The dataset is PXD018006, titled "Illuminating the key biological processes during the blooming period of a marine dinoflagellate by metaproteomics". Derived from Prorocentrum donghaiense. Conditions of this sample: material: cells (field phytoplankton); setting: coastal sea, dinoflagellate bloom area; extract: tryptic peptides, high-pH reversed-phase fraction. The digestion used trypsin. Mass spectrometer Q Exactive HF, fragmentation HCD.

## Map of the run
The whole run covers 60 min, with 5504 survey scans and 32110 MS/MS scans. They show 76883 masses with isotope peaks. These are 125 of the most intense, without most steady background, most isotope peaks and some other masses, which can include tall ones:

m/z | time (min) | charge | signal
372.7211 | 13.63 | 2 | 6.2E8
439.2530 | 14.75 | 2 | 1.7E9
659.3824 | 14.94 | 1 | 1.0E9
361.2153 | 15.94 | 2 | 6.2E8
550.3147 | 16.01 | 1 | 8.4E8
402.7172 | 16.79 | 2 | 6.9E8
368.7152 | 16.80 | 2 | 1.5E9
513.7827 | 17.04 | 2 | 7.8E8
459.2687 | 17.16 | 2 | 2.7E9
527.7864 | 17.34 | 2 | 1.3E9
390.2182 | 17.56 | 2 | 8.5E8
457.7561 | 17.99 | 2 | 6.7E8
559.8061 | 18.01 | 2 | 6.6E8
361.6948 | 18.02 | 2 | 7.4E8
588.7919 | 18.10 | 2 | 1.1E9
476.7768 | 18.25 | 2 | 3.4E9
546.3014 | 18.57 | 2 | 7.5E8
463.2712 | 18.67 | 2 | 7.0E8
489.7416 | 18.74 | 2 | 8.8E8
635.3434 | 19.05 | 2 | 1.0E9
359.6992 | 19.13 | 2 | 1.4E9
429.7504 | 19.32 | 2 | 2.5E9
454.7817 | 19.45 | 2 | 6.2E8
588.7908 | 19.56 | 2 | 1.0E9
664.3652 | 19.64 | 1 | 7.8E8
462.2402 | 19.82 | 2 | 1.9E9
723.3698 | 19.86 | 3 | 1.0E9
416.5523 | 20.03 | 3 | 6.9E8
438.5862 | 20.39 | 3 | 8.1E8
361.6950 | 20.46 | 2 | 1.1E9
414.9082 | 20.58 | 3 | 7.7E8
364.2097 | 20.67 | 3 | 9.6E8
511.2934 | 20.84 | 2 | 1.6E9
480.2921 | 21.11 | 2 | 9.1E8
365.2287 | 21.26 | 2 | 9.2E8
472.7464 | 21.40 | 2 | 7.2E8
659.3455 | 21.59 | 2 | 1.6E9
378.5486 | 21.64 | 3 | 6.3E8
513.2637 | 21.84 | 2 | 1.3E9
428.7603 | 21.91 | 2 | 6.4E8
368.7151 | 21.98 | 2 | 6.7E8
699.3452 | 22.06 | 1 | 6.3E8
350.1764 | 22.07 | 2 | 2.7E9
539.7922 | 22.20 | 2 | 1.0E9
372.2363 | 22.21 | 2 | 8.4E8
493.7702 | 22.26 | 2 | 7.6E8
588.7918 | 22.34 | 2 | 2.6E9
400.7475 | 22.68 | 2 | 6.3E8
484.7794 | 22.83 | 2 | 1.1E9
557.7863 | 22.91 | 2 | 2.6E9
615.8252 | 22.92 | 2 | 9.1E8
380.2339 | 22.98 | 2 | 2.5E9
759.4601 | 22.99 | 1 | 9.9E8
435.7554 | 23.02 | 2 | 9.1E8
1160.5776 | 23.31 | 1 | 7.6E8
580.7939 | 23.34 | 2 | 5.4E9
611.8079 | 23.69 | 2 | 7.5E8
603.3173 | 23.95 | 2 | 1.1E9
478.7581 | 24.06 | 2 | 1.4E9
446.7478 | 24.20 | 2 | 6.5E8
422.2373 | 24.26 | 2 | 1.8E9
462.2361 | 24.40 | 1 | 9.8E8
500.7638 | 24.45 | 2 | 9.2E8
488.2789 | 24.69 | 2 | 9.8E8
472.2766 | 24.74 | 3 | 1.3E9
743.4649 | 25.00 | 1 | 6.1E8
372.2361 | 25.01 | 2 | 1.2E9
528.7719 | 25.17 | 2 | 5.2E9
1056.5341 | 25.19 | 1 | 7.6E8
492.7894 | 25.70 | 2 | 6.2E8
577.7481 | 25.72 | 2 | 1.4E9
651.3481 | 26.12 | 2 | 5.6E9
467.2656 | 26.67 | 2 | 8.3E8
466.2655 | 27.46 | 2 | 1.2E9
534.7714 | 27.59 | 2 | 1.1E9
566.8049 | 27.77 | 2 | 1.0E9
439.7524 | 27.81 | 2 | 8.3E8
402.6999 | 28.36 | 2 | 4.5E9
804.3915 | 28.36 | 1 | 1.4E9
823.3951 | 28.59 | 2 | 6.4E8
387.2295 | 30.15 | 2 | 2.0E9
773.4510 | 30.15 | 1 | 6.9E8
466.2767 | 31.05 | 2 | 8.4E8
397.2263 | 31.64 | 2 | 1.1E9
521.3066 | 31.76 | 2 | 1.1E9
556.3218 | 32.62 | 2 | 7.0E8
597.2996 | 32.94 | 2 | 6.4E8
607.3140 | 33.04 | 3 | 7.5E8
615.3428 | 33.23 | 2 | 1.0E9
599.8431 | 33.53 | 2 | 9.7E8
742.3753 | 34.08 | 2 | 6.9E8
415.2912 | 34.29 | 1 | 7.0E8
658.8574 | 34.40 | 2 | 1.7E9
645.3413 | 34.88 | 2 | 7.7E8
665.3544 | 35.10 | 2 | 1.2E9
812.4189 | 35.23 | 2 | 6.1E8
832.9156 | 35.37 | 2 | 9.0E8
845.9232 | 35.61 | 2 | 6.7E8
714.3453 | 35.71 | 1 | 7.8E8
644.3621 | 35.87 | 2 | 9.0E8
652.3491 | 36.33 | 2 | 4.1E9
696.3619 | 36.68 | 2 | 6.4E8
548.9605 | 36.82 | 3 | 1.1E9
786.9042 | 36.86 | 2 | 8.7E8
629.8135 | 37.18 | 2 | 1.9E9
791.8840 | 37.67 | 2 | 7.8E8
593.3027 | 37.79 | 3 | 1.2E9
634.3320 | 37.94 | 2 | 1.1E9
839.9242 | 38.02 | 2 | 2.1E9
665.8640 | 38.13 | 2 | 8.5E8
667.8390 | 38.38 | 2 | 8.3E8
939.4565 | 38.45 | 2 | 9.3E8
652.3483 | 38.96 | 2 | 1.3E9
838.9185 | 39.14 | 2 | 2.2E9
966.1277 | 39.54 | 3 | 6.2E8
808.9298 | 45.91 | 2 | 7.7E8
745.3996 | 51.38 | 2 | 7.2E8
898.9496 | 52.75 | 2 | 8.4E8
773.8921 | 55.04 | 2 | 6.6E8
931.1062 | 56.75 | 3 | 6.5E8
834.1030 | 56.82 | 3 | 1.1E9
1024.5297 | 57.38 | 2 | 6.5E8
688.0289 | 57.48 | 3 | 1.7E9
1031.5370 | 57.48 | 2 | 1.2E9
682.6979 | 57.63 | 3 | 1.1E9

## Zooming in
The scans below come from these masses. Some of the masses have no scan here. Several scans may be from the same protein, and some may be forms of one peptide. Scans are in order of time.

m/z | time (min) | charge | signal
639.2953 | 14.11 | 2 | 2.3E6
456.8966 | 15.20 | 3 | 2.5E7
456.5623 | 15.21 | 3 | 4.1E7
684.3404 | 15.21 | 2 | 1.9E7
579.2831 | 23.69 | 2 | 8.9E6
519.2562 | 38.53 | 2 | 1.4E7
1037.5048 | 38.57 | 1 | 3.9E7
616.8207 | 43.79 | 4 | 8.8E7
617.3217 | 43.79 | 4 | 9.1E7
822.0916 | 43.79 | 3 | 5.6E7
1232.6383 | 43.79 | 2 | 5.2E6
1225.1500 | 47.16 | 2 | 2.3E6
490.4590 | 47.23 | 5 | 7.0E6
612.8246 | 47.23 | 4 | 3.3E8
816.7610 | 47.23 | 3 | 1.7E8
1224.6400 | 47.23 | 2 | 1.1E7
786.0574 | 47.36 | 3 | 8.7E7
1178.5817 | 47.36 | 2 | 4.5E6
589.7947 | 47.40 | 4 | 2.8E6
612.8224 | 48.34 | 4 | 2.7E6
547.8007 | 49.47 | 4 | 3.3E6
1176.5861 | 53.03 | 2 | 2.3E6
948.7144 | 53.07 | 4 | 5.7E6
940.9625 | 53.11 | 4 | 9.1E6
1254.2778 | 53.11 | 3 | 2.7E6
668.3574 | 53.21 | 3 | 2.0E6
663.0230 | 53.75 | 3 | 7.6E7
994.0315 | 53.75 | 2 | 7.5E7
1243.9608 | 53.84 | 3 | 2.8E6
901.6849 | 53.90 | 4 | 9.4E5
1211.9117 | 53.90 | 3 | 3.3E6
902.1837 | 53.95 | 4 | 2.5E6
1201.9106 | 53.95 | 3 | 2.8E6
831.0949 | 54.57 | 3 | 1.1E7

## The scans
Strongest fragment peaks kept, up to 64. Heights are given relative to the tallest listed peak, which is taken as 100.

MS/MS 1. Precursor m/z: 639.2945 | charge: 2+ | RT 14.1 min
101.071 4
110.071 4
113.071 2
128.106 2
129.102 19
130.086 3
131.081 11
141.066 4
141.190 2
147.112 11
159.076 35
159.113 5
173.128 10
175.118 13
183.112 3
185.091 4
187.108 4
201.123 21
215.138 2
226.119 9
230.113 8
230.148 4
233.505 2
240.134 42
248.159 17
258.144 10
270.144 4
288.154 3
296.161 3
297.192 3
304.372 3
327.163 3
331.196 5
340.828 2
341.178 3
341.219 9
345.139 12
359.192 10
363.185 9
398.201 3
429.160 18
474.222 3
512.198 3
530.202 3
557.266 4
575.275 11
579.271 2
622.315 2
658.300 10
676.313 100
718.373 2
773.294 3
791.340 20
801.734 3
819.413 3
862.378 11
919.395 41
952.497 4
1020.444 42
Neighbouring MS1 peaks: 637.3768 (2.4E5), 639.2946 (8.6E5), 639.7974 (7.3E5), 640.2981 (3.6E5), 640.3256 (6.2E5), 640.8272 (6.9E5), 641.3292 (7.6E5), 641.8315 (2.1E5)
Fragment ions:
129.102 y1-H2O
130.086 y1-NH3
131.081 a2
141.066 b2-H2O
147.112 y1
159.076 b2
159.113 internal-SV-CO
173.128 internal-VT-CO
183.112 internal-VT-H2O
185.091 internal-PS
187.108 internal-SV
201.123 internal-VT
230.113 internal-TGA
230.148 a3
240.134 b3-H2O
248.159 y2
258.144 b3
270.144 internal-SVT-H2O
288.154 internal-SVT
331.196 a4
341.178 b4-H2O
345.139 internal-TGAD
359.192 b4
363.185 y3
398.201 b5-H2O
429.160 internal-DPSE
474.222 y4-H2O
658.300 y6-H2O
676.313 y6
791.340 y7
862.378 y8
919.395 y9
1020.444 y10
Best hit: ASVTGADPSEDTK
Conf.: near certain, 99%

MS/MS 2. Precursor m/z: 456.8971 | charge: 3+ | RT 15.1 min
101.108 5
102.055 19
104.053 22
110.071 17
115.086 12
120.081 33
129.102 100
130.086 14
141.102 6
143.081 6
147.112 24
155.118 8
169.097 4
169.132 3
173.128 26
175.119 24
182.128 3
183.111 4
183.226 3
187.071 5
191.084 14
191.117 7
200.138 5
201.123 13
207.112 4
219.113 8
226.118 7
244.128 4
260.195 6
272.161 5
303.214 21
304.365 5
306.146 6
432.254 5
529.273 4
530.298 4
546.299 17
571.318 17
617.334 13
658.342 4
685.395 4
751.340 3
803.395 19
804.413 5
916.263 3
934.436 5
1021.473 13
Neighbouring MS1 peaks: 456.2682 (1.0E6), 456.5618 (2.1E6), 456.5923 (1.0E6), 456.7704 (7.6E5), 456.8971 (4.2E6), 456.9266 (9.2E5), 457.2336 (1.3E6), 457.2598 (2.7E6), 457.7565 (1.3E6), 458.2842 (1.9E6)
Fragment ions:
101.108 a1
102.055 imm E
104.053 imm M
120.081 imm F
175.119 y1
182.128 b2-H2O
183.111 b2-NH3
200.138 b2
303.214 y2
306.146 internal-AFS
432.254 y3
529.273 y4-NH3
546.299 y4
617.334 y5
751.340 b7
803.395 y7
934.436 y8
1021.473 y9
Best hit: KAFSMGEANEKR via the M+1 peak
Conf.: near certain, 99%

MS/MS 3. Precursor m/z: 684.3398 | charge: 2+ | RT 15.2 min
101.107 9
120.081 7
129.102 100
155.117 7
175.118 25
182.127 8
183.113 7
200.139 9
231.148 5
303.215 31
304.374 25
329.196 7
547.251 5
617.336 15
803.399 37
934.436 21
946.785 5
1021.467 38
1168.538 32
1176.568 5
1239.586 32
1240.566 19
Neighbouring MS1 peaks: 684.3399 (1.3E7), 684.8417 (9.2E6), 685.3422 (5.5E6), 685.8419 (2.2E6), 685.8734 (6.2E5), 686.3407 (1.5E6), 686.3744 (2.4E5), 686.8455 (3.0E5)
Fragment ions:
101.107 a1
120.081 imm F
175.118 y1
182.127 b2-H2O
183.113 b2-NH3
200.139 b2
303.215 y2
329.196 b3-H2O
617.336 y5
803.399 y7
934.436 y8
1021.467 y9
1168.538 y10
1239.586 y11
Best hit: KAFSMGEANEKR
Conf.: near certain, 99%

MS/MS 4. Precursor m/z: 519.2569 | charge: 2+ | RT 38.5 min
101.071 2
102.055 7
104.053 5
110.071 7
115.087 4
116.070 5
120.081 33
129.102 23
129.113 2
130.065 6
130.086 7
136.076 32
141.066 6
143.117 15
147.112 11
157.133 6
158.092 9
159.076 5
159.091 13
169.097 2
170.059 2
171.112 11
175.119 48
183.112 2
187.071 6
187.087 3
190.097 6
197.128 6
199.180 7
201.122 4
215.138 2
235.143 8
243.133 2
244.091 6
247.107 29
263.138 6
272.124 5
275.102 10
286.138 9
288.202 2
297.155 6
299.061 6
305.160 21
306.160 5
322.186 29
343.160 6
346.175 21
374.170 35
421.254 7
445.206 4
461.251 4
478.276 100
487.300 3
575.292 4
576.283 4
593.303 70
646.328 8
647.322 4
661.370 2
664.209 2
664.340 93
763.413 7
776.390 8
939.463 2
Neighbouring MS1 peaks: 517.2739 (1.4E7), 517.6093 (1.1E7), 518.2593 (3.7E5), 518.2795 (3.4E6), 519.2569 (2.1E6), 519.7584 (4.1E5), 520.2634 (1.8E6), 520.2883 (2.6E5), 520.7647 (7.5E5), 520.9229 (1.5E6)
Fragment ions:
101.071 imm Q
120.081 imm F
129.113 imm R
136.076 imm Y
143.117 internal-VA-CO
158.092 y1-NH3
159.076 internal-AD-CO
171.112 internal-VA
175.119 y1
187.071 internal-AD
235.143 internal-YV-CO
244.091 internal-ADG
247.107 a2
263.138 internal-YV
272.124 internal-DGV
275.102 b2
286.138 internal-VAD
297.155 y5^2
305.160 y2-NH3
322.186 y2
343.160 internal-VADG
346.175 a3
374.170 b3
421.254 y3
445.206 b4
461.251 y4-NH3
478.276 y4
575.292 y5-H2O
593.303 y5
646.328 y6-H2O
664.340 y6
763.413 y7
Best hit: (pyro)-QYVADGVFR
Conf.: near certain, 99%

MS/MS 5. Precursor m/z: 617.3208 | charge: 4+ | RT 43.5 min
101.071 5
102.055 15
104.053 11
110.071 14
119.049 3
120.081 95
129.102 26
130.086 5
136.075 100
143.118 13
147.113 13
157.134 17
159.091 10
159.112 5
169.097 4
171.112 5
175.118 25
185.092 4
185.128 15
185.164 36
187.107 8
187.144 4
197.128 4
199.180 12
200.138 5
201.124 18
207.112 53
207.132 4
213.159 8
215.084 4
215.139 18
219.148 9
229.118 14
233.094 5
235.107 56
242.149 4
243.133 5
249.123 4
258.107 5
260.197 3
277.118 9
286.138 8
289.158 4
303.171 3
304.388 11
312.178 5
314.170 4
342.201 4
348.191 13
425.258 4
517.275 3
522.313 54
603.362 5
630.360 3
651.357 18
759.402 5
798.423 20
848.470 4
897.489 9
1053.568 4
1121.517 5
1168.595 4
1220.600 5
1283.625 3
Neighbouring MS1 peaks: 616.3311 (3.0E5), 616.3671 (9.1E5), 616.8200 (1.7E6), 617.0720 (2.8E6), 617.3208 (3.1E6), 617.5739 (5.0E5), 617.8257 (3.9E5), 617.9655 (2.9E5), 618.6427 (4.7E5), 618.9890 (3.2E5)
Fragment ions:
101.071 imm Q
102.055 imm E
110.071 imm H
120.081 imm F
136.075 imm Y
157.134 internal-AL-CO
175.118 y1
185.128 internal-AL
185.164 internal-LV-CO
201.124 internal-VE-CO
207.112 a2
213.159 internal-LV
215.139 internal-EL-CO
229.118 internal-VE
235.107 b2
242.149 internal-LQ
243.133 internal-EL
249.123 internal-FE-CO
277.118 internal-FE
312.178 y2
342.201 internal-LVE
348.191 b3
425.258 y3
522.313 y4
651.357 y5
798.423 y6
897.489 y7
1053.568 y9
1168.595 y10
1283.625 y11
Best hit: YALVELQNLHDDGVVFEPIHR via the M+2 peak
Conf.: very likely, 85%
Next best: YALVELQN(deam)LHDDGVVFEPIHR via the M+1 peak (long shot, 10%)
The 1 Da shift has two readings: isotope or deamidation.

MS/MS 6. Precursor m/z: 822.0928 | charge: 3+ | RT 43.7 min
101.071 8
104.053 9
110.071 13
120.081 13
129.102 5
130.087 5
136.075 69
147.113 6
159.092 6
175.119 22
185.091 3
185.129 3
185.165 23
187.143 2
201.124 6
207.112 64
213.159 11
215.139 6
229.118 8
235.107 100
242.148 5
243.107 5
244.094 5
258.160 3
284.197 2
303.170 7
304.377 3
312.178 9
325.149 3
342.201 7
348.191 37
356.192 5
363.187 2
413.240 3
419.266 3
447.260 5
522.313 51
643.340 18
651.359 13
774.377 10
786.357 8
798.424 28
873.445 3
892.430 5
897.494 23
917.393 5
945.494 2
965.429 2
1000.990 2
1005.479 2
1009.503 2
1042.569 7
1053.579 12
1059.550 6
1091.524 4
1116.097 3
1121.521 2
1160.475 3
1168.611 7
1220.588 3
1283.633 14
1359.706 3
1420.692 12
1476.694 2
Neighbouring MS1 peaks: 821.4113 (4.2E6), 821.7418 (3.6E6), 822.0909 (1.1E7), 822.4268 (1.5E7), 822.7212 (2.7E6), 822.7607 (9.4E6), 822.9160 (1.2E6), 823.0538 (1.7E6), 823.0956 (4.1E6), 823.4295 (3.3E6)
Fragment ions:
101.071 imm Q
110.071 imm H
120.081 imm F
136.075 imm Y
175.119 y1
185.129 internal-AL
185.165 internal-LV-CO
201.124 internal-VE-CO
207.112 a2
213.159 internal-LV
229.118 internal-VE
235.107 b2
242.148 internal-LQ
243.107 internal-QN
284.197 internal-ALV
312.178 y2
342.201 internal-LVE
348.191 b3
356.192 internal-LQN
413.240 internal-ALVE
419.266 a4
447.260 b4
522.313 y4
651.359 y5
798.424 y6
897.494 y7
1000.990 y17-NH3^2
1009.503 y17^2
1053.579 y9
1168.611 y10
1283.633 y11
1420.692 y12
Best hit: YALVELQNLHDDGVVFEPIHR
Conf.: near certain, 99%

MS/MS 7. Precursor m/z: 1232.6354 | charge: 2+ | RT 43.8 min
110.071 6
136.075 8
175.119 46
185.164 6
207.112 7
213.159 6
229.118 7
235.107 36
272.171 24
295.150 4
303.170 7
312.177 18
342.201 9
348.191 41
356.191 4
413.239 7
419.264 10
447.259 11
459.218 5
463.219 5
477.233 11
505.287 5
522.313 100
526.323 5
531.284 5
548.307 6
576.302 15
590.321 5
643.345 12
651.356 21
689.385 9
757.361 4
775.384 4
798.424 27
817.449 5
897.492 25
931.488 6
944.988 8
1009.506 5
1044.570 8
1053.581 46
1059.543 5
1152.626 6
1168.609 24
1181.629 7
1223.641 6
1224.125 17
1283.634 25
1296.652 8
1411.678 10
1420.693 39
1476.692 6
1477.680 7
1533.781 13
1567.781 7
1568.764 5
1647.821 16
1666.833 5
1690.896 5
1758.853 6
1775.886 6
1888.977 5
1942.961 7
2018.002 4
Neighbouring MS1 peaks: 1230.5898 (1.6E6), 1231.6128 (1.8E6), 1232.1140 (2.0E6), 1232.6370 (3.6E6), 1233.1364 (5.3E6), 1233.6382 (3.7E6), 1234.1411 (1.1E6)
The same neutral mass as scan 6, at another charge and at about the same time. Recurring here: scan 6's y5, y6, y7, y9, y10, y11, y12 and y17^2.
Fragment ions:
110.071 imm H
136.075 imm Y
175.119 y1
185.164 internal-LV-CO
207.112 a2
213.159 internal-LV
229.118 internal-VE
235.107 b2
295.150 y2-NH3
312.177 y2
342.201 internal-LVE
348.191 b3
356.191 internal-LQN
413.239 internal-ALVE
419.264 a4
447.259 b4
505.287 y4-NH3
522.313 y4
548.307 a5
576.302 b5
651.356 y5
689.385 b6
775.384 b14-H2O^2
798.424 y6
817.449 b7
897.492 y7
931.488 b8
944.988 y16^2
1009.506 y17^2
1044.570 b9
1053.581 y9
1168.609 y10
1181.629 b10
1224.125 parent-NH3^2
1283.634 y11
1296.652 b11
1411.678 b12
1420.693 y12
1533.781 y13
1567.781 b14
1647.821 y14
1666.833 b15
1758.853 y15-NH3
1775.886 y15
1888.977 y16
1942.961 b17
2018.002 y17
Best hit: YALVELQNLHDDGVVFEPIHR
Conf.: near certain, 99%

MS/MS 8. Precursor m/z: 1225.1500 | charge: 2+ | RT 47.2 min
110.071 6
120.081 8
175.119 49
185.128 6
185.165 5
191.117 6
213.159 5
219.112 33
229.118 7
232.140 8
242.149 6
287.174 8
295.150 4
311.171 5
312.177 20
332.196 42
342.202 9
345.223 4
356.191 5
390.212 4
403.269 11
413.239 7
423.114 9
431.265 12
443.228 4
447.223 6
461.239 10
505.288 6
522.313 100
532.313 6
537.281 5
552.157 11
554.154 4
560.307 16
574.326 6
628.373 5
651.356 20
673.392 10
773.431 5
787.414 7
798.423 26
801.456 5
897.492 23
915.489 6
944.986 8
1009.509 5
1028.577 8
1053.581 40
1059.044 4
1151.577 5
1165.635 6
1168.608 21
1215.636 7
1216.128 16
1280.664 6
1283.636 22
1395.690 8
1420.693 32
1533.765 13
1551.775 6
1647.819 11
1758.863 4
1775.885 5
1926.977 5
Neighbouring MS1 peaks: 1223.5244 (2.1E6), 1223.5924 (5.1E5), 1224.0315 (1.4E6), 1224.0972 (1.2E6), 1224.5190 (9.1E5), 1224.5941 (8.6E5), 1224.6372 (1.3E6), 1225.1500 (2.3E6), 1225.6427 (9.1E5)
Fragment ions:
110.071 imm H
120.081 imm F
175.119 y1
185.128 internal-AL
185.165 internal-LV-CO
191.117 a2
213.159 internal-LV
219.112 b2
229.118 internal-VE
242.149 internal-LQ
295.150 y2-NH3
312.177 y2
332.196 b3
342.202 internal-LVE
356.191 internal-LQN
403.269 a4
413.239 internal-ALVE
431.265 b4
505.288 y4-NH3
522.313 y4
532.313 a5
560.307 b5
651.356 y5
673.392 b6
798.423 y6
801.456 b7
897.492 y7
915.489 b8
944.986 y16^2
1009.509 y17^2
1028.577 b9
1053.581 y9
1059.044 y18^2
1151.577 y10-NH3
1165.635 b10
1168.608 y10
1215.636 parent-H2O^2
1216.128 parent-NH3^2
1280.664 b11
1283.636 y11
1395.690 b12
1420.693 y12
1533.765 y13
1551.775 b14
1647.819 y14
1758.863 y15-NH3
1775.885 y15
Best hit: FALVELQNLHDDGVVFEPIHR via the M+1 peak
Conf.: very likely, 90%

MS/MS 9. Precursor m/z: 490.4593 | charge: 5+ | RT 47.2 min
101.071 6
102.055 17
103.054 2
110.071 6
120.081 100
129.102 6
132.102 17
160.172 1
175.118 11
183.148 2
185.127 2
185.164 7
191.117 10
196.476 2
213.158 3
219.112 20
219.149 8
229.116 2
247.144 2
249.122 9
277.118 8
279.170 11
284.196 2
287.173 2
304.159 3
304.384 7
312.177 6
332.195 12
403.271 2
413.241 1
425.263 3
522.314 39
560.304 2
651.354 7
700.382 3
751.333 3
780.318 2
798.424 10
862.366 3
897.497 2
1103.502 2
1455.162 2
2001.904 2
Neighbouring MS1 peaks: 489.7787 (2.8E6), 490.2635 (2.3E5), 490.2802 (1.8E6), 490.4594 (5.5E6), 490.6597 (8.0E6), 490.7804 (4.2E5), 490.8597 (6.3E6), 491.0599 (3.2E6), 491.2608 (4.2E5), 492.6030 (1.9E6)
Fragment ions:
101.071 imm Q
102.055 imm E
110.071 imm H
120.081 imm F
175.118 y1
185.127 internal-AL
185.164 internal-LV-CO
191.117 a2
213.158 internal-LV
219.112 b2
219.149 internal-VF-CO
229.116 internal-VE
247.144 internal-VF
249.122 internal-FE-CO
277.118 internal-FE
284.196 internal-ALV
312.177 y2
332.195 b3
413.241 internal-ALVE
425.263 y3
522.314 y4
560.304 b5
651.354 y5
798.424 y6
897.497 y7
Best hit: FALVELQNLHDDGVVFEPIHR
Conf.: near certain, 99%

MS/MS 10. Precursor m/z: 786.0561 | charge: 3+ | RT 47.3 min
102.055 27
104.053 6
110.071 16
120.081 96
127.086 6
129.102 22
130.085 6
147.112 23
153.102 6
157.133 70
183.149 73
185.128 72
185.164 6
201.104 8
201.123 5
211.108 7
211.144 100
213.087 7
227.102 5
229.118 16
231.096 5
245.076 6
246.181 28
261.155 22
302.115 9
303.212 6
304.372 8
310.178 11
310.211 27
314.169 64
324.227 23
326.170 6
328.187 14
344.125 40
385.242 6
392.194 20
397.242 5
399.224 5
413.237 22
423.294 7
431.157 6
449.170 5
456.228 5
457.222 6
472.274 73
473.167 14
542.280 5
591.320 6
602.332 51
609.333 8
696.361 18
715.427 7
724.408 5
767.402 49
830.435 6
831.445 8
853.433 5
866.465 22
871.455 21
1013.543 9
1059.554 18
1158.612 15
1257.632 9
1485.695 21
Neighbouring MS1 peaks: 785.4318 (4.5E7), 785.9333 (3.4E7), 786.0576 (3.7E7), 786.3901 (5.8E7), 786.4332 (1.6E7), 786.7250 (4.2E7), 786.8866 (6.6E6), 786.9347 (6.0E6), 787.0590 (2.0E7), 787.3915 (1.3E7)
Fragment ions:
102.055 imm E
104.053 imm M
110.071 imm H
120.081 imm F
129.102 y1-H2O
130.085 y1-NH3
147.112 y1
183.149 a2
201.123 internal-EV-CO
211.108 internal-EV-H2O
211.144 b2
213.087 internal-TE-H2O
227.102 internal-EP
229.118 internal-EV
231.096 internal-TE
245.076 internal-DE
246.181 y2
310.211 internal-PIV
324.227 b3
326.170 internal-PEV
344.125 internal-PMD
397.242 internal-PIVS
423.294 b4
449.170 internal-SMTE
472.274 y4
473.167 internal-EPMD
591.320 y5-H2O
609.333 y5
696.361 y6
724.408 b7-H2O
767.402 y7
866.465 y8
871.455 b8
1013.543 y9
1485.695 y13
Best hit: LPIVSMTEPMDEFVASHPEVK
Conf.: near certain, 99%

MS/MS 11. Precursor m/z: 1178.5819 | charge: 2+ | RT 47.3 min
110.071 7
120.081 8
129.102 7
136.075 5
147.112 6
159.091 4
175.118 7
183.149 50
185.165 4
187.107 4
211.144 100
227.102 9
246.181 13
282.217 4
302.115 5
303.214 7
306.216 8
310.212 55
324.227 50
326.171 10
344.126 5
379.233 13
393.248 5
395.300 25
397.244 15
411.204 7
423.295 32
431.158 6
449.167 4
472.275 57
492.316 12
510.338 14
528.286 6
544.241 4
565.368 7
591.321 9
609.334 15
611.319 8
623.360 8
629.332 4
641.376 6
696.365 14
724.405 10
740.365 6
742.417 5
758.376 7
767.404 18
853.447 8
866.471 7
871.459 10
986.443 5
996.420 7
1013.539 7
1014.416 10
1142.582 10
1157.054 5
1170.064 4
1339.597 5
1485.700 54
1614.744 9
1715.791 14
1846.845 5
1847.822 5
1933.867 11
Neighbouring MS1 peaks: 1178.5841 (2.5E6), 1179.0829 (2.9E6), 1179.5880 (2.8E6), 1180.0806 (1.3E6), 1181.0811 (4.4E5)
The same neutral mass as scan 10, in a different charge state and at about the same time. Recurring here: that scan's y2, y4, y5, y6, y7, y8, y9 and y13.
Fragment ions:
110.071 imm H
120.081 imm F
129.102 y1-H2O
147.112 y1
183.149 a2
187.107 internal-VS
211.144 b2
227.102 internal-EP
246.181 y2
306.216 b3-H2O
310.212 internal-PIV
324.227 b3
326.171 internal-PEV
344.126 internal-PMD
395.300 a4
397.244 internal-PIVS
423.295 b4
449.167 internal-SMTE
472.275 y4
492.316 b5-H2O
528.286 internal-PIVSM
591.321 y5-H2O
609.334 y5
623.360 b6-H2O
629.332 internal-PIVSMT
696.365 y6
724.405 b7-H2O
742.417 b7
767.404 y7
853.447 b8-H2O
866.471 y8
871.459 b8
1013.539 y9
1142.582 y10
1170.064 parent-NH3^2
1485.700 y13
1614.744 y14
1715.791 y15
1846.845 y16
1933.867 y17
Best hit: LPIVSMTEPMDEFVASHPEVK
Conf.: near certain, 99%

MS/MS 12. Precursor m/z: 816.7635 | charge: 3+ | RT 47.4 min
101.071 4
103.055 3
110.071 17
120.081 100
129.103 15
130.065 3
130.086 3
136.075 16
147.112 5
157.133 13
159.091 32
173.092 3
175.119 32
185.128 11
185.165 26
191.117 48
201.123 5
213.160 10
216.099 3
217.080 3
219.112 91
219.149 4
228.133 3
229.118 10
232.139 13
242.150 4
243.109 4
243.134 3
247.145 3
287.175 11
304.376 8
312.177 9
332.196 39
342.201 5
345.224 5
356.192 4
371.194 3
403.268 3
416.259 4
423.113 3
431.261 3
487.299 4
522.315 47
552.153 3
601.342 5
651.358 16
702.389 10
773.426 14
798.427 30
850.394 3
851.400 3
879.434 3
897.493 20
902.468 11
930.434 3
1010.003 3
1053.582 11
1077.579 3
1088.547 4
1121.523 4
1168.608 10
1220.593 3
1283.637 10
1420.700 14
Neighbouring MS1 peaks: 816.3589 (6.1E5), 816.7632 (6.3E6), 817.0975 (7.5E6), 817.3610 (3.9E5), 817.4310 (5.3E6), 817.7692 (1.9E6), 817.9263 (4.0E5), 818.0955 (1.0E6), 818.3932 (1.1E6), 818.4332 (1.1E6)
The same neutral mass as scan 9, at another charge and at about the same time. The peaks in common include that scan's b2, b3, y1, y2, y4, y5, y6 and y7.
Fragment ions:
101.071 imm Q
110.071 imm H
120.081 imm F
157.133 internal-AL-CO
175.119 y1
185.128 internal-AL
185.165 internal-LV-CO
191.117 a2
201.123 internal-VE-CO
213.160 internal-LV
219.112 b2
219.149 internal-VF-CO
228.133 internal-NL
229.118 internal-VE
242.150 internal-LQ
243.109 internal-QN
243.134 internal-EL
247.145 internal-VF
312.177 y2
332.196 b3
342.201 internal-LVE
356.192 internal-LQN
371.194 internal-ELQ
403.268 a4
431.261 b4
522.315 y4
651.358 y5
798.427 y6
879.434 y15-H2O^2
897.493 y7
1053.582 y9
1168.608 y10
1283.637 y11
1420.700 y12
Best hit: FALVELQNLHDDGVVFEPIHR
Conf.: near certain, 99%

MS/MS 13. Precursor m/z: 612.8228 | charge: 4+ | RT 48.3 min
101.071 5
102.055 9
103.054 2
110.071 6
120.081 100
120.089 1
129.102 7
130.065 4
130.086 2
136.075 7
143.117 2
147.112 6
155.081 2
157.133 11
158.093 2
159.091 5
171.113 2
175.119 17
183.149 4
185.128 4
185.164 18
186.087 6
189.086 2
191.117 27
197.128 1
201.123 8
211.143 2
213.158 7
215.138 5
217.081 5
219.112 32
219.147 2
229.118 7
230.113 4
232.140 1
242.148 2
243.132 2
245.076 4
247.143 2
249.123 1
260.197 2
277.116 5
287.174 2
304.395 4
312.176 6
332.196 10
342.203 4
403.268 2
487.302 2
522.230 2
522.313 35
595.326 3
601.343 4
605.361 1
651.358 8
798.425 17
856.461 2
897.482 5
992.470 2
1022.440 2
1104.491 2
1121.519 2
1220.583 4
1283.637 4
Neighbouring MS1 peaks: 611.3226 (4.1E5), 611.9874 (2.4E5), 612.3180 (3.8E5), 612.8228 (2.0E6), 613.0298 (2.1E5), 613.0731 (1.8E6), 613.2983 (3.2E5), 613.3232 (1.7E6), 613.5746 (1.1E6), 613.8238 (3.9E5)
The same neutral mass as scan 9, at another charge. Shared peaks include scan 9's b2, b3, y1, y2, y4, y5, y6 and y7.
Fragment ions:
101.071 imm Q
102.055 imm E
110.071 imm H
120.081 imm F
157.133 internal-AL-CO
158.093 y1-NH3
175.119 y1
183.149 internal-PI-CO
185.128 internal-AL
185.164 internal-LV-CO
191.117 a2
201.123 internal-VE-CO
211.143 internal-PI
213.158 internal-LV
215.138 internal-EL-CO
219.112 b2
219.147 internal-VF-CO
229.118 internal-VE
242.148 internal-LQ
243.132 internal-EL
247.143 internal-VF
249.123 internal-FE-CO
277.116 internal-FE
312.176 y2
332.196 b3
342.203 internal-LVE
522.313 y4
651.358 y5
798.425 y6
897.482 y7
1283.637 y11
Best hit: FALVELQNLHDDGVVFEPIHR
Conf.: very likely, 90%

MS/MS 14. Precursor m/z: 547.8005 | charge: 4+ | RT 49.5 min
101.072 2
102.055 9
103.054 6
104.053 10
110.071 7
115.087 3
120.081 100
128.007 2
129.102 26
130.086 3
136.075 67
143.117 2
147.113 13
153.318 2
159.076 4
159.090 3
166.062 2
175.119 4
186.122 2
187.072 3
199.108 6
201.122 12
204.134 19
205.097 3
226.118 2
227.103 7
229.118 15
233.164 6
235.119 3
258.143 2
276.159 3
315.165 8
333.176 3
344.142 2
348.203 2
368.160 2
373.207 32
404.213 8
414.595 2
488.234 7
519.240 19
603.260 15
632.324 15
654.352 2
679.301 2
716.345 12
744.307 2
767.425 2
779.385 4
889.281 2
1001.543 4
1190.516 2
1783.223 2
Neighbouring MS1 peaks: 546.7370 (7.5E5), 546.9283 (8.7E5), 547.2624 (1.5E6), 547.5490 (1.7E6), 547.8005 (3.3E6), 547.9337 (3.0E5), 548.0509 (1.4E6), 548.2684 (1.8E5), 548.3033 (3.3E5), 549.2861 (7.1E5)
Fragment ions:
102.055 imm E
104.053 imm M
110.071 imm H
129.102 y1-H2O
130.086 y1-NH3
147.113 y1
226.118 b2-H2O
227.103 b2-NH3
258.143 y2-H2O
276.159 y2
315.165 b3
344.142 internal-IDD
348.203 internal-LPH
373.207 y3
488.234 y4
603.260 y5
654.352 b6
716.345 y6
767.425 b7
1001.543 b9
Best hit: KDAPLELPHIIMIIDDPEK via the M+1 peak
Conf.: near certain, 99%

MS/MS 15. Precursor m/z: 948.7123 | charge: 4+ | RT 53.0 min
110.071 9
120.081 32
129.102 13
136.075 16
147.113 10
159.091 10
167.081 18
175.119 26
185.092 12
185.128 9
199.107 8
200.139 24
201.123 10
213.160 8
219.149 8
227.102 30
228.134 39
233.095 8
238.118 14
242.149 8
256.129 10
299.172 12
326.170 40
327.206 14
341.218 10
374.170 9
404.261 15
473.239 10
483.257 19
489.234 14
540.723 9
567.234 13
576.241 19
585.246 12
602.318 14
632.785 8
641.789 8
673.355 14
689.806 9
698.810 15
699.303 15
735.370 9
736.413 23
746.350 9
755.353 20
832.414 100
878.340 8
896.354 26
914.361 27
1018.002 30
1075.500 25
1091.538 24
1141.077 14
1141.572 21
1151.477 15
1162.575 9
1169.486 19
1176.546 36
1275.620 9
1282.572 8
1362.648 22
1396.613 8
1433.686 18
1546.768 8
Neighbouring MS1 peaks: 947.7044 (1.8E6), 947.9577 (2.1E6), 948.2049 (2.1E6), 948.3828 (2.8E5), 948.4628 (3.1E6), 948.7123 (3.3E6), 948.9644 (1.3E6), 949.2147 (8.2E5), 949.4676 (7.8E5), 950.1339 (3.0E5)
Fragment ions:
110.071 imm H
120.081 imm F
136.075 imm Y
167.081 internal-PS-H2O
175.119 y1
185.092 internal-PS
185.128 internal-AL
199.107 internal-TP
200.139 internal-LN-CO
201.123 internal-VT
213.160 internal-IV
227.102 internal-PE
228.134 internal-LN
238.118 internal-GTP-H2O
256.129 internal-GTP
299.172 internal-ALN
326.170 internal-PEV
341.218 internal-LNI
374.170 internal-FPE
404.261 y3
473.239 internal-VFPE
483.257 internal-PSALN
489.234 internal-PEVY
540.723 b11-H2O^2
576.241 b12-H2O^2
585.246 b12^2
602.318 internal-PEVYL
632.785 b13-H2O^2
641.789 b13^2
673.355 internal-PEVYLA
689.806 b14-H2O^2
698.810 b14^2
746.350 b15-H2O^2
755.353 b15^2
832.414 y7
896.354 b9-H2O
914.361 b9
1018.002 y19^2
1075.500 y10
1091.538 y20^2
1141.077 y21^2
1141.572 y21^2 M+1
1151.477 b12-H2O
1169.486 b12
1176.546 y11
1275.620 y12
1282.572 b13
1362.648 y13
1396.613 b14
1433.686 y14
1546.768 y15
Best hit: EM(ox)AEHAAGTPSALNIVFPEVYLASVTGADPSEDTKR via the M+2 peak
Conf.: very likely, 90%

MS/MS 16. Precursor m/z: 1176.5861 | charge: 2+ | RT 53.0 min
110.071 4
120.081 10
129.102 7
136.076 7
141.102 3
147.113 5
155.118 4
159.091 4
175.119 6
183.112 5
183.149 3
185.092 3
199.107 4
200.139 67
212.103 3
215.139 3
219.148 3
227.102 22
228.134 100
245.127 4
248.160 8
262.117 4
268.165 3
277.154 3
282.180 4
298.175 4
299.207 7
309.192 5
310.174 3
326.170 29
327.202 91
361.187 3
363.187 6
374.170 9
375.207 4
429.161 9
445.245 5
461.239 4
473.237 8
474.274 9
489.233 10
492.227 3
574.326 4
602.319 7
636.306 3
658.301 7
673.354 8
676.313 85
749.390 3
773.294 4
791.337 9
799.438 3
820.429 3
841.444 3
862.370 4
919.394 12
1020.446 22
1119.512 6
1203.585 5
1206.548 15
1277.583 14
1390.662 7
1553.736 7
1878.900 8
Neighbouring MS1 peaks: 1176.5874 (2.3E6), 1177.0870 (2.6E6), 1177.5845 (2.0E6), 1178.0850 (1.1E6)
Compared with scan 1, this peptide measures about 1074.58 Da heavier. The peaks in common include scan 1's y1, y2, y3, y6, y7, y8, y9 and y10.
Fragment ions:
120.081 imm F
129.102 y1-H2O
136.076 imm Y
147.113 y1
185.092 internal-PS
199.107 internal-PE-CO
200.139 a2
227.102 internal-PE
228.134 b2
245.127 internal-FP
248.160 y2
277.154 internal-YL
299.207 a3
309.192 b3-H2O
310.174 b3-NH3
326.170 internal-PEV
327.202 b3
363.187 y3
374.170 internal-FPE
429.161 internal-DPSE
473.237 internal-VFPE
474.274 b4
489.233 internal-PEVY
492.227 y4
602.319 internal-PEVYL
658.301 y6-H2O
673.354 internal-PEVYLA
676.313 y6
791.337 y7
799.438 b7
862.370 y8
919.394 y9
1020.446 y10
1119.512 y11
1206.548 y12
1277.583 y13
1390.662 y14
1553.736 y15
1878.900 y18
Best hit: NIVFPEVYLASVTGADPSEDTK
Conf.: near certain, 99%

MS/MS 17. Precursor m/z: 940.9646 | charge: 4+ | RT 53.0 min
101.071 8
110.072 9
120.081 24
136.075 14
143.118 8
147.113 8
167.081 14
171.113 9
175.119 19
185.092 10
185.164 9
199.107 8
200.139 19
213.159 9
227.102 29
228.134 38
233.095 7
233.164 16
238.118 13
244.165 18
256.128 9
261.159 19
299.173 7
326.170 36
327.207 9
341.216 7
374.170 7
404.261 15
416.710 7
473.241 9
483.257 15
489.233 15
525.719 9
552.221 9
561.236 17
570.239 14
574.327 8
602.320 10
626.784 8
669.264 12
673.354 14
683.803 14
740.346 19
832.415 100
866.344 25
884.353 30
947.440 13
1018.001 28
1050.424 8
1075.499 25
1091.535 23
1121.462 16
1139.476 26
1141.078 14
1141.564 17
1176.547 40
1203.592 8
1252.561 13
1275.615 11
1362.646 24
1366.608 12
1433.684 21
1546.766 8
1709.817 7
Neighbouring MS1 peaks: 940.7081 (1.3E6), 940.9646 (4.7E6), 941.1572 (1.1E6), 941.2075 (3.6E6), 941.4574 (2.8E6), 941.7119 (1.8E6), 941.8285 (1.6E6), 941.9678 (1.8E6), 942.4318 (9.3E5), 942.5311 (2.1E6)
Fragment ions:
110.072 imm H
120.081 imm F
136.075 imm Y
167.081 internal-SP-H2O
175.119 y1
185.092 internal-SP
185.164 internal-IV-CO
199.107 internal-PE-CO
200.139 internal-LN-CO
213.159 internal-IV
227.102 internal-PE
228.134 internal-LN
233.095 a2
238.118 internal-PSA-H2O
256.128 internal-PSA
299.173 internal-ALN
326.170 internal-PEV
341.216 internal-LNI
374.170 internal-FPE
404.261 y3
416.710 y7^2
473.241 internal-VFPE
483.257 internal-PSALN
489.233 internal-PEVY
525.719 b11-H2O^2
561.236 b12-H2O^2
570.239 b12^2
602.320 internal-PEVYL
626.784 b13^2
673.354 internal-PEVYLA
683.803 b14^2
740.346 b15^2
832.415 y7
866.344 b9-H2O
884.353 b9
947.440 y8
1018.001 y19^2
1050.424 b11-H2O
1075.499 y10
1091.535 y20^2
1121.462 b12-H2O
1139.476 b12
1141.078 y21^2
1176.547 y11
1252.561 b13
1275.615 y12
1362.646 y13
1366.608 b14
1433.684 y14
1546.766 y15
1709.817 y16
Best hit: EMAAHAEGSPSALNIVFPEVYLASVTGADPSEDTKR via the M+1 peak
Conf.: near certain, 99%

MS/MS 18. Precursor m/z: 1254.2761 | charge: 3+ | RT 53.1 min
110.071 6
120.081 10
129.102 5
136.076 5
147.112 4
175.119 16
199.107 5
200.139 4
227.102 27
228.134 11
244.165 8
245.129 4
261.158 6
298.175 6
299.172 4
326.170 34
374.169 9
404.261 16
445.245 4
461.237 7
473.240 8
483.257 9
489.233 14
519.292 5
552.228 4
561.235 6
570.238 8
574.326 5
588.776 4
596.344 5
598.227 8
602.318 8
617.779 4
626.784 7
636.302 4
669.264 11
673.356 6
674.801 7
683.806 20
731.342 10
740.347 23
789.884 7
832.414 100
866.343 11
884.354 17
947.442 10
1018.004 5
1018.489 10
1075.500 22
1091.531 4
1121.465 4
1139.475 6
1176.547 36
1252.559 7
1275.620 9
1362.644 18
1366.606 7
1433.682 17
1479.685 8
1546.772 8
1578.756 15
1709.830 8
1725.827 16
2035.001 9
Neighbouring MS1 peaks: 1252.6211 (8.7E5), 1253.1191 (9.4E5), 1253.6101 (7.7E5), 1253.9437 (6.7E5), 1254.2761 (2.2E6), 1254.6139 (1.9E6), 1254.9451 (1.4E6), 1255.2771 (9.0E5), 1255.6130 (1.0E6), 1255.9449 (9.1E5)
Fragment ions:
110.071 imm H
120.081 imm F
136.076 imm Y
175.119 y1
199.107 internal-PE-CO
200.139 internal-LN-CO
227.102 internal-PE
228.134 internal-LN
245.129 internal-FP
299.172 internal-ALN
326.170 internal-PEV
374.169 internal-FPE
404.261 y3
473.240 internal-VFPE
483.257 internal-PSALN
489.233 internal-PEVY
519.292 y4
561.235 b12-H2O^2
570.238 b12^2
588.776 y11^2
596.344 internal-PSALNI
602.318 internal-PEVYL
617.779 b13-H2O^2
626.784 b13^2
673.356 internal-PEVYLA
674.801 b14-H2O^2
683.806 b14^2
731.342 b15-H2O^2
740.347 b15^2
789.884 b16^2
832.414 y7
866.343 b9-H2O
884.354 b9
947.442 y8
1018.004 y19^2
1075.500 y10
1091.531 y20^2
1121.465 b12-H2O
1139.475 b12
1176.547 y11
1252.559 b13
1275.620 y12
1362.644 y13
1366.606 b14
1433.682 y14
1479.685 b15
1546.772 y15
1578.756 b16
1709.830 y16
1725.827 b17
2035.001 y19
Best hit: EMAAHAEGSPSALNIVFPEVYLASVTGADPSEDTKR via the M+1 peak
Conf.: near certain, 98%

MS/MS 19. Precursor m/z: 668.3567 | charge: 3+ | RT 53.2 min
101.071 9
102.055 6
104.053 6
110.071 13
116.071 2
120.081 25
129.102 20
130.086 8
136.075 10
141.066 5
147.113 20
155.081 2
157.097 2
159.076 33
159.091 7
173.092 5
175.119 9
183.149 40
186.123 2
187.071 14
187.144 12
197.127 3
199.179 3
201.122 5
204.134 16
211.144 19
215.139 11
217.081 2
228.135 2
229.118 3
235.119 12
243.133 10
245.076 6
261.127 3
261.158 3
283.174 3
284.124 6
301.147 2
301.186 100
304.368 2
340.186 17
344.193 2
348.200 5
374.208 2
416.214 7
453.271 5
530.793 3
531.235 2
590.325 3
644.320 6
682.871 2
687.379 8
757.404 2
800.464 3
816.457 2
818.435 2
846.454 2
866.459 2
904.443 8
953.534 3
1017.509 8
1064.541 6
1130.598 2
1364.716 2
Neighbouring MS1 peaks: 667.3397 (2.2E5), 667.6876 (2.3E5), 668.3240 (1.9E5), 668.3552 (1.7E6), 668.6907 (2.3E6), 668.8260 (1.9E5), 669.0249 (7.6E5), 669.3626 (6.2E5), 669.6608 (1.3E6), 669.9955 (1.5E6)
Fragment ions:
102.055 imm E
104.053 imm M
110.071 imm H
129.102 y1-H2O
130.086 y1-NH3
147.113 y1
155.081 internal-PG
159.076 a2
183.149 internal-PL-CO
186.123 y2-H2O
187.071 b2
201.122 internal-ID-CO
204.134 y2
211.144 internal-PL
215.139 internal-LE-CO
229.118 internal-ID
235.119 internal-PH
243.133 internal-LE
261.127 internal-IM(ox)
283.174 y3-H2O
284.124 b3
301.186 y3
340.186 internal-PLE
348.200 internal-LPH
374.208 internal-IIM(ox)
416.214 y4
453.271 internal-PLEL
531.235 y5
644.320 y6
682.871 y12^2
687.379 internal-PLELPH
757.404 y7
904.443 y8
953.534 y9-CH4SO
1017.509 y9
1130.598 y10
1364.716 y12
Best hit: DAPLELPHIIM(ox)IIDDPGK
Conf.: near certain, 99%

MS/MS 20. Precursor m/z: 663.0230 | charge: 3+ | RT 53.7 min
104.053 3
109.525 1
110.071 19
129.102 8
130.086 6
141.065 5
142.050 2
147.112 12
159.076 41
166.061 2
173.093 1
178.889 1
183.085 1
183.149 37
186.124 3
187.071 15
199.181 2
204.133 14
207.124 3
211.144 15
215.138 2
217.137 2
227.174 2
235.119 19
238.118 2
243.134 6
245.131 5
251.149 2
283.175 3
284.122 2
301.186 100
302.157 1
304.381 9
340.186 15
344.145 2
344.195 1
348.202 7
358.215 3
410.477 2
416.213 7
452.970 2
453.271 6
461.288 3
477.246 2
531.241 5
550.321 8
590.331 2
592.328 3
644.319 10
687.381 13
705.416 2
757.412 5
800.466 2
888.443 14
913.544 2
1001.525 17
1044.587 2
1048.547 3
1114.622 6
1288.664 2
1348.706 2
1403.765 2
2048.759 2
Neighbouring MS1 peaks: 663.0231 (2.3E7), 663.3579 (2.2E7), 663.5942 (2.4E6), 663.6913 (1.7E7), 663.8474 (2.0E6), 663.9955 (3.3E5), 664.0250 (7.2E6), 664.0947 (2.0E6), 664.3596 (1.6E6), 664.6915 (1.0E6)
Compared with scan 19, the neutral mass is about 16.00 Da lighter. Shared peaks include that scan's b3, y1, y2, y3, y4, y5, y6 and y7. Moved by the same mass: scan 19's y8 to 888.443, y9 to 1001.525, y12 to 1348.706.
Fragment ions:
104.053 imm M
110.071 imm H
129.102 y1-H2O
130.086 y1-NH3
147.112 y1
159.076 a2
183.149 internal-PL-CO
186.124 y2-H2O
187.071 b2
199.181 internal-II-CO
204.133 y2
207.124 internal-PH-CO
211.144 internal-PL
215.138 internal-LE-CO
217.137 internal-IM-CO
227.174 internal-II
235.119 internal-PH
243.134 internal-LE
245.131 internal-IM
251.149 internal-HI
283.175 y3-H2O
284.122 b3
301.186 y3
340.186 internal-PLE
344.145 internal-IDD
348.202 internal-LPH
358.215 internal-IIM
416.213 y4
453.271 internal-PLEL
461.288 internal-LPHI
477.246 internal-ELPH
531.241 y5
550.321 b10^2
592.328 internal-PHIIM
644.319 y6
687.381 internal-PLELPH
757.412 y7
888.443 y8
1001.525 y9
1114.622 y10
1348.706 y12
Best hit: DAPLELPHIIMIIDDPGK
Conf.: near certain, 99%

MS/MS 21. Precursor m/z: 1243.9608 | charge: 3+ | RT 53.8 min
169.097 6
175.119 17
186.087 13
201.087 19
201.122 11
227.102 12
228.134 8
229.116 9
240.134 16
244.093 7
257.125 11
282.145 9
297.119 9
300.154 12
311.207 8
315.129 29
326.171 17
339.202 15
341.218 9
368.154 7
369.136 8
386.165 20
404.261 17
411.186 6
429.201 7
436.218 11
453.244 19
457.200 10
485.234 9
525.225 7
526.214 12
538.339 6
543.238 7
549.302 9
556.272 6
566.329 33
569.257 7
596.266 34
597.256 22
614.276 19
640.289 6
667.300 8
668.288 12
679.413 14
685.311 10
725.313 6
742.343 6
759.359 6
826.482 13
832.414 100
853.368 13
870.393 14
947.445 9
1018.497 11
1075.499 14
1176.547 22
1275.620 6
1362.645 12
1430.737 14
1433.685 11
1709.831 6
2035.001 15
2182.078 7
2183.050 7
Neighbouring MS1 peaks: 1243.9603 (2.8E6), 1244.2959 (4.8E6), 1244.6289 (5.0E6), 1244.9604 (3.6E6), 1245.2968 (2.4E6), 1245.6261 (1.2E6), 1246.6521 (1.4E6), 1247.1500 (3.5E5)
Fragment ions: nothing assigned
Best hit: none found

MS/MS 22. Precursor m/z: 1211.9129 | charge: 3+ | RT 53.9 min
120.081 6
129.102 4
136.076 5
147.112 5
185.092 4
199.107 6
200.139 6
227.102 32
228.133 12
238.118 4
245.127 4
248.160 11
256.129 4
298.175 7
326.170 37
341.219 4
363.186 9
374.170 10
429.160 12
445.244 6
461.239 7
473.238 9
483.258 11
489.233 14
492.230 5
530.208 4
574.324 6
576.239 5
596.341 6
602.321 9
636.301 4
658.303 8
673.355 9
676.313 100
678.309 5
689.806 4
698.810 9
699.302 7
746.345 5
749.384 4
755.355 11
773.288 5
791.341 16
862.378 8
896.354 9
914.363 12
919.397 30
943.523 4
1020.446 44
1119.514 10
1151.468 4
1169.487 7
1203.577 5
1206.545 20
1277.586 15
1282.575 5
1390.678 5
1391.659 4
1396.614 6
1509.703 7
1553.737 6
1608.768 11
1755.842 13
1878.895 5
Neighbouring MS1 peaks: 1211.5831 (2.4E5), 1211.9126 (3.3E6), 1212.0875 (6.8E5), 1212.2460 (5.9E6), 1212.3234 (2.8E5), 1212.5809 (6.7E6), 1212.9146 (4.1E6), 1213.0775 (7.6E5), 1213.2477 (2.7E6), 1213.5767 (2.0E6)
Relative to scan 16, the neutral mass is about 1281.56 Da heavier. Recurring here: that scan's y9, y10, y11, y12, y13, y14, y15 and y18. Shifted by that mass: scan 16's b2 to 1509.703 (b15 here), b3 to 1608.768 (b16 here), b4 to 1755.842 (b17 here).
Fragment ions:
120.081 imm F
129.102 y1-H2O
136.076 imm Y
147.112 y1
185.092 internal-PS
199.107 internal-TP
200.139 internal-LN-CO
227.102 internal-PE
228.133 internal-LN
238.118 internal-GTP-H2O
245.127 internal-FP
248.160 y2
256.129 internal-GTP
326.170 internal-PEV
341.219 internal-LNI
363.186 y3
374.170 internal-FPE
429.160 internal-DPSE
473.238 internal-VFPE
483.258 internal-PSALN
489.233 internal-PEVY
492.230 y4
530.208 internal-PSEDT
576.239 b12-H2O^2
596.341 internal-PSALNI
602.321 internal-PEVYL
658.303 y6-H2O
673.355 internal-PEVYLA
676.313 y6
689.806 b14-H2O^2
698.810 b14^2
746.345 b15-H2O^2
755.355 b15^2
791.341 y7
862.378 y8
896.354 b9-H2O
914.363 b9
919.397 y9
1020.446 y10
1119.514 y11
1151.468 b12-H2O
1169.487 b12
1206.545 y12
1277.586 y13
1282.575 b13
1390.678 y14
1396.614 b14
1509.703 b15
1553.737 y15
1608.768 b16
1755.842 b17
1878.895 y18
Best hit: EM(ox)AEHAAGTPSALNIVFPEVYLASVTGADPSEDTK
Conf.: likely, 65%
Next best: EM(ox)AAHAE(me)GSPSALNIVFPEVYLASVTGADPSEDTK (long shot, 10%); E(me)M(ox)AAHAEGSPSALNIVFPEVYLASVTGADPSEDTK (long shot, 10%)

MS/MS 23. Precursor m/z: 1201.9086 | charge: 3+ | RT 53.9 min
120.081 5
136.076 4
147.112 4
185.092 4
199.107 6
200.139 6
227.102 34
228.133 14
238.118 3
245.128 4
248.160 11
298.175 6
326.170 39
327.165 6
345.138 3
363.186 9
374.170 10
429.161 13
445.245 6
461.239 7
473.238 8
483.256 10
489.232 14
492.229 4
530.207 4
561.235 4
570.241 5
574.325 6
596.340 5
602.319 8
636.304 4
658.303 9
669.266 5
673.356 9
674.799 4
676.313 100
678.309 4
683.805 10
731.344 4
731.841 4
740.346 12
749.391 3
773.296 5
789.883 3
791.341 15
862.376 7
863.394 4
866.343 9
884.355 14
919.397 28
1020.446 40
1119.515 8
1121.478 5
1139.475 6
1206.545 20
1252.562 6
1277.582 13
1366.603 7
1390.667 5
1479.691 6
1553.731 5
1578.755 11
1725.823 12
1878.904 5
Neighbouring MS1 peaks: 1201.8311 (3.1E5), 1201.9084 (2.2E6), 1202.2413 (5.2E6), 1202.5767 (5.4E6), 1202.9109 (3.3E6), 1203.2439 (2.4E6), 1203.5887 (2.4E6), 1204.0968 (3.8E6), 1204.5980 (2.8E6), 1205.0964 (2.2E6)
Relative to scan 16, the neutral mass is about 1251.55 Da heavier. Shared peaks include scan 16's y9, y10, y11, y12, y13, y14, y15 and y18. Moved by the same mass: that scan's b2 to 1479.691 (b15 here), b3 to 1578.755 (b16 here), b4 to 1725.823 (b17 here).
Fragment ions:
120.081 imm F
136.076 imm Y
147.112 y1
185.092 internal-SP
199.107 internal-PE-CO
200.139 internal-LN-CO
227.102 internal-PE
228.133 internal-LN
245.128 internal-FP
248.160 y2
326.170 internal-PEV
345.138 internal-AEGS
363.186 y3
374.170 internal-FPE
429.161 internal-DPSE
473.238 internal-VFPE
483.256 internal-PSALN
489.232 internal-PEVY
492.229 y4
530.207 internal-PSEDT
561.235 b12-H2O^2
570.241 b12^2
596.340 internal-PSALNI
602.319 internal-PEVYL
658.303 y6-H2O
673.356 internal-PEVYLA
674.799 b14-H2O^2
676.313 y6
683.805 b14^2
731.344 b15-H2O^2
731.841 b15-H2O^2 M+1
740.346 b15^2
789.883 b16^2
791.341 y7
862.376 y8
866.343 b9-H2O
884.355 b9
919.397 y9
1020.446 y10
1119.515 y11
1139.475 b12
1206.545 y12
1252.562 b13
1277.582 y13
1366.603 b14
1390.667 y14
1479.691 b15
1553.731 y15
1578.755 b16
1725.823 b17
1878.904 y18
Best hit: EMAAHAEGSPSALNIVFPEVYLASVTGADPSEDTK
Conf.: near certain, 98%

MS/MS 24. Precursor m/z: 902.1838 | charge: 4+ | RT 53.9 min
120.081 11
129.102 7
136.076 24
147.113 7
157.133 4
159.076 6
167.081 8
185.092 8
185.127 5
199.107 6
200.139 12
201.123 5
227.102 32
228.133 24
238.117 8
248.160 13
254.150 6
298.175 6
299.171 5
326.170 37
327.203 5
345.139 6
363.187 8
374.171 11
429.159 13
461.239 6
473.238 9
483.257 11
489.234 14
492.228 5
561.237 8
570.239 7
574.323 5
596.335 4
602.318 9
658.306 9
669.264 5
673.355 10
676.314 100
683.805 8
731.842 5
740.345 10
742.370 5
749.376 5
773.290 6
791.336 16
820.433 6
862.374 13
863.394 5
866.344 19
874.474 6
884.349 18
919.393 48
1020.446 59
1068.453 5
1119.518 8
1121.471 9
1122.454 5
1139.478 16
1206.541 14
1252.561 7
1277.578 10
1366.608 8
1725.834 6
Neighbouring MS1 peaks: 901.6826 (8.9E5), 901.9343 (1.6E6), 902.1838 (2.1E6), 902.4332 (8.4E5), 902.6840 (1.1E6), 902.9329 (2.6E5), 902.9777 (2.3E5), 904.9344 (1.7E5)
Fragment ions:
120.081 imm F
129.102 y1-H2O
136.076 imm Y
147.113 y1
157.133 internal-AL-CO
159.076 internal-SA
167.081 internal-SP-H2O
185.092 internal-SP
185.127 internal-AL
199.107 internal-PE-CO
200.139 internal-LN-CO
201.123 internal-VT
227.102 internal-PE
228.133 internal-LN
248.160 y2
299.171 internal-ALN
326.170 internal-PEV
327.203 internal-NIV
345.139 internal-AEGS
363.187 y3
374.171 internal-FPE
429.159 internal-DPSE
473.238 internal-VFPE
483.257 internal-PSALN
489.234 internal-PEVY
492.228 y4
561.237 b12-H2O^2
570.239 b12^2
596.335 internal-PSALNI
602.318 internal-PEVYL
658.306 y6-H2O
673.355 internal-PEVYLA
676.314 y6
683.805 b14^2
731.842 b15-NH3^2
740.345 b15^2
791.336 y7
862.374 y8
866.344 b9-H2O
884.349 b9
919.393 y9
1020.446 y10
1068.453 b11
1119.518 y11
1121.471 b12-H2O
1139.478 b12
1206.541 y12
1252.561 b13
1277.578 y13
1366.608 b14
1725.834 b17
Best hit: EMAAHAEGSPSALNIVFPEVYLASVTGADPSEDTK via the M+2 peak
Conf.: near certain, 98%

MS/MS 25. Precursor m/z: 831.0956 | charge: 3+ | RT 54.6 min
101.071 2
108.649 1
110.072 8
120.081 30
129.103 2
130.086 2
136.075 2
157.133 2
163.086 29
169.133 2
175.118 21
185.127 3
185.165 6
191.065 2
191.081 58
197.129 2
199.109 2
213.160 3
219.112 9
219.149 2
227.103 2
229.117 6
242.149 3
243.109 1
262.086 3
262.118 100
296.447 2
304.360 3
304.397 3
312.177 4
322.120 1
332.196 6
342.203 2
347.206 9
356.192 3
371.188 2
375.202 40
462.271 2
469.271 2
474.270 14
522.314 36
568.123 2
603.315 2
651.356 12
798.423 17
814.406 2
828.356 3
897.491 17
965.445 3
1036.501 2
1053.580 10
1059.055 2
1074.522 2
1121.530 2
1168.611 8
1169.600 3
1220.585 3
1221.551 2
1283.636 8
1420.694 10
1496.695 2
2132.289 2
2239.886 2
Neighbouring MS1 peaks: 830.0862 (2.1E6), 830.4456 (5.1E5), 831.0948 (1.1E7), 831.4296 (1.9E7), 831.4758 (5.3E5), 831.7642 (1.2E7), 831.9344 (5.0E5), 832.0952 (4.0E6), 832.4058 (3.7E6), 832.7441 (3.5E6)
Compared with scan 12, this peptide measures about 43.00 Da heavier. Recurring here: that scan's y4, y5, y6, y7, y9, y10, y11 and y12. Shifted by that mass: that scan's b3 to 375.202.
Fragment ions:
101.071 imm Q
110.072 imm H
120.081 imm F
157.133 internal-AL-CO
163.086 a1
175.118 y1
185.127 internal-AL
185.165 internal-LV-CO
191.081 b1
199.109 internal-EP-CO
213.160 internal-LV
227.103 internal-EP
229.117 internal-VE
242.149 internal-LQ
243.109 internal-QN
262.118 b2
312.177 y2
342.203 internal-LVE
347.206 a3
356.192 internal-LQN
375.202 b3
474.270 b4
522.314 y4
603.315 b5
651.356 y5
798.423 y6
897.491 y7
1053.580 y9
1168.611 y10
1283.636 y11
1420.694 y12
Best hit: (carb)-FALVELQNLHDDGVVFEPIHR
Conf.: very likely, 90%

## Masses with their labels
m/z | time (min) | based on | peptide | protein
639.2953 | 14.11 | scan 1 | ASVTGADPSEDTK | DUF1015 domain-containing protein (A0ABN9S343)
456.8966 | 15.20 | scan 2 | KAFSMGEANEKR via the M+1 peak | DUF1015 domain-containing protein (A0ABN9S343)
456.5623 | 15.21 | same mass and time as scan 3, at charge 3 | KAFSMGEANEKR | DUF1015 domain-containing protein (A0ABN9S343)
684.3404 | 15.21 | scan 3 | KAFSMGEANEKR | DUF1015 domain-containing protein (A0ABN9S343)
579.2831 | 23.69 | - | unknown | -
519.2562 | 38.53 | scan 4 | (pyro)-QYVADGVFR | DUF1015 domain-containing protein (A0ABN9S343)
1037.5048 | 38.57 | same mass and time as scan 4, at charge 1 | (pyro)-QYVADGVFR | DUF1015 domain-containing protein (A0ABN9S343)
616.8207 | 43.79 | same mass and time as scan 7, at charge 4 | YALVELQNLHDDGVVFEPIHR | a variant or close relative of DUF1015 domain-containing protein (A0ABN9S343)
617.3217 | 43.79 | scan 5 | YALVELQNLHDDGVVFEPIHR via the M+2 peak | a variant or close relative of DUF1015 domain-containing protein (A0ABN9S343)
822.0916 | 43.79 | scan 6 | YALVELQNLHDDGVVFEPIHR | a variant or close relative of DUF1015 domain-containing protein (A0ABN9S343)
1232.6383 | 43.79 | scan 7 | YALVELQNLHDDGVVFEPIHR | a variant or close relative of DUF1015 domain-containing protein (A0ABN9S343)
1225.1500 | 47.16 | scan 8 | FALVELQNLHDDGVVFEPIHR via the M+1 peak | DUF1015 domain-containing protein (A0ABN9S343)
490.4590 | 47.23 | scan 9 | FALVELQNLHDDGVVFEPIHR | DUF1015 domain-containing protein (A0ABN9S343)
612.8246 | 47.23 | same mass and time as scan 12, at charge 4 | FALVELQNLHDDGVVFEPIHR | DUF1015 domain-containing protein (A0ABN9S343)
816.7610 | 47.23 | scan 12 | FALVELQNLHDDGVVFEPIHR | DUF1015 domain-containing protein (A0ABN9S343)
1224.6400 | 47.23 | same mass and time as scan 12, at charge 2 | FALVELQNLHDDGVVFEPIHR | DUF1015 domain-containing protein (A0ABN9S343)
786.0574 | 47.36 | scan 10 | LPIVSMTEPMDEFVASHPEVK | a variant or close relative of DUF1015 domain-containing protein (A0ABN9S343)
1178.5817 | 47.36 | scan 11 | LPIVSMTEPMDEFVASHPEVK | a variant or close relative of DUF1015 domain-containing protein (A0ABN9S343)
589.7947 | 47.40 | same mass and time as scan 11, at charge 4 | LPIVSMTEPMDEFVASHPEVK | a variant or close relative of DUF1015 domain-containing protein (A0ABN9S343)
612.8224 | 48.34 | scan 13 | FALVELQNLHDDGVVFEPIHR | DUF1015 domain-containing protein (A0ABN9S343)
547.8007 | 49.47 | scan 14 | KDAPLELPHIIMIIDDPEK via the M+1 peak | a variant or close relative of DUF1015 domain-containing protein (A0ABN9S343)
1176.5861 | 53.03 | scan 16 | NIVFPEVYLASVTGADPSEDTK | DUF1015 domain-containing protein (A0ABN9S343)
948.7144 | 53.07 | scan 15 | EM(ox)AEHAAGTPSALNIVFPEVYLASVTGADPSEDTKR via the M+2 peak | -
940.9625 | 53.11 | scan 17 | EMAAHAEGSPSALNIVFPEVYLASVTGADPSEDTKR via the M+1 peak | DUF1015 domain-containing protein (A0ABN9S343)
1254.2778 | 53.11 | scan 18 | EMAAHAEGSPSALNIVFPEVYLASVTGADPSEDTKR via the M+1 peak | DUF1015 domain-containing protein (A0ABN9S343)
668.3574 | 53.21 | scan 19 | DAPLELPHIIM(ox)IIDDPGK | DUF1015 domain-containing protein (A0ABN9S343)
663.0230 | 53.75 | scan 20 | DAPLELPHIIMIIDDPGK | DUF1015 domain-containing protein (A0ABN9S343)
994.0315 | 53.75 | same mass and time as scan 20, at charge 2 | DAPLELPHIIMIIDDPGK | DUF1015 domain-containing protein (A0ABN9S343)
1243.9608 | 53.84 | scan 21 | unknown | -
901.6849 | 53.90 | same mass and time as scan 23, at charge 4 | EMAAHAEGSPSALNIVFPEVYLASVTGADPSEDTK | DUF1015 domain-containing protein (A0ABN9S343)
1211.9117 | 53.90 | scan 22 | EM(ox)AEHAAGTPSALNIVFPEVYLASVTGADPSEDTK (uncertain) | -
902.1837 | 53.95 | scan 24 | EMAAHAEGSPSALNIVFPEVYLASVTGADPSEDTK via the M+2 peak | DUF1015 domain-containing protein (A0ABN9S343)
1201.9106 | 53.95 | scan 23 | EMAAHAEGSPSALNIVFPEVYLASVTGADPSEDTK | DUF1015 domain-containing protein (A0ABN9S343)
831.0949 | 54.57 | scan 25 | (carb)-FALVELQNLHDDGVVFEPIHR | DUF1015 domain-containing protein (A0ABN9S343)

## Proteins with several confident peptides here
- Scans 1, 2, 3, 4, 5, 6, 7, 8, 9, 10, 11, 12, 13, 14, 16, 17, 18, 19, 20, 23, 24 and 25: 11 peptides of DUF1015 domain-containing protein (PCOR1329_LOCUS25043, A0ABN9S343, Prorocentrum cordatum) or of its close relatives.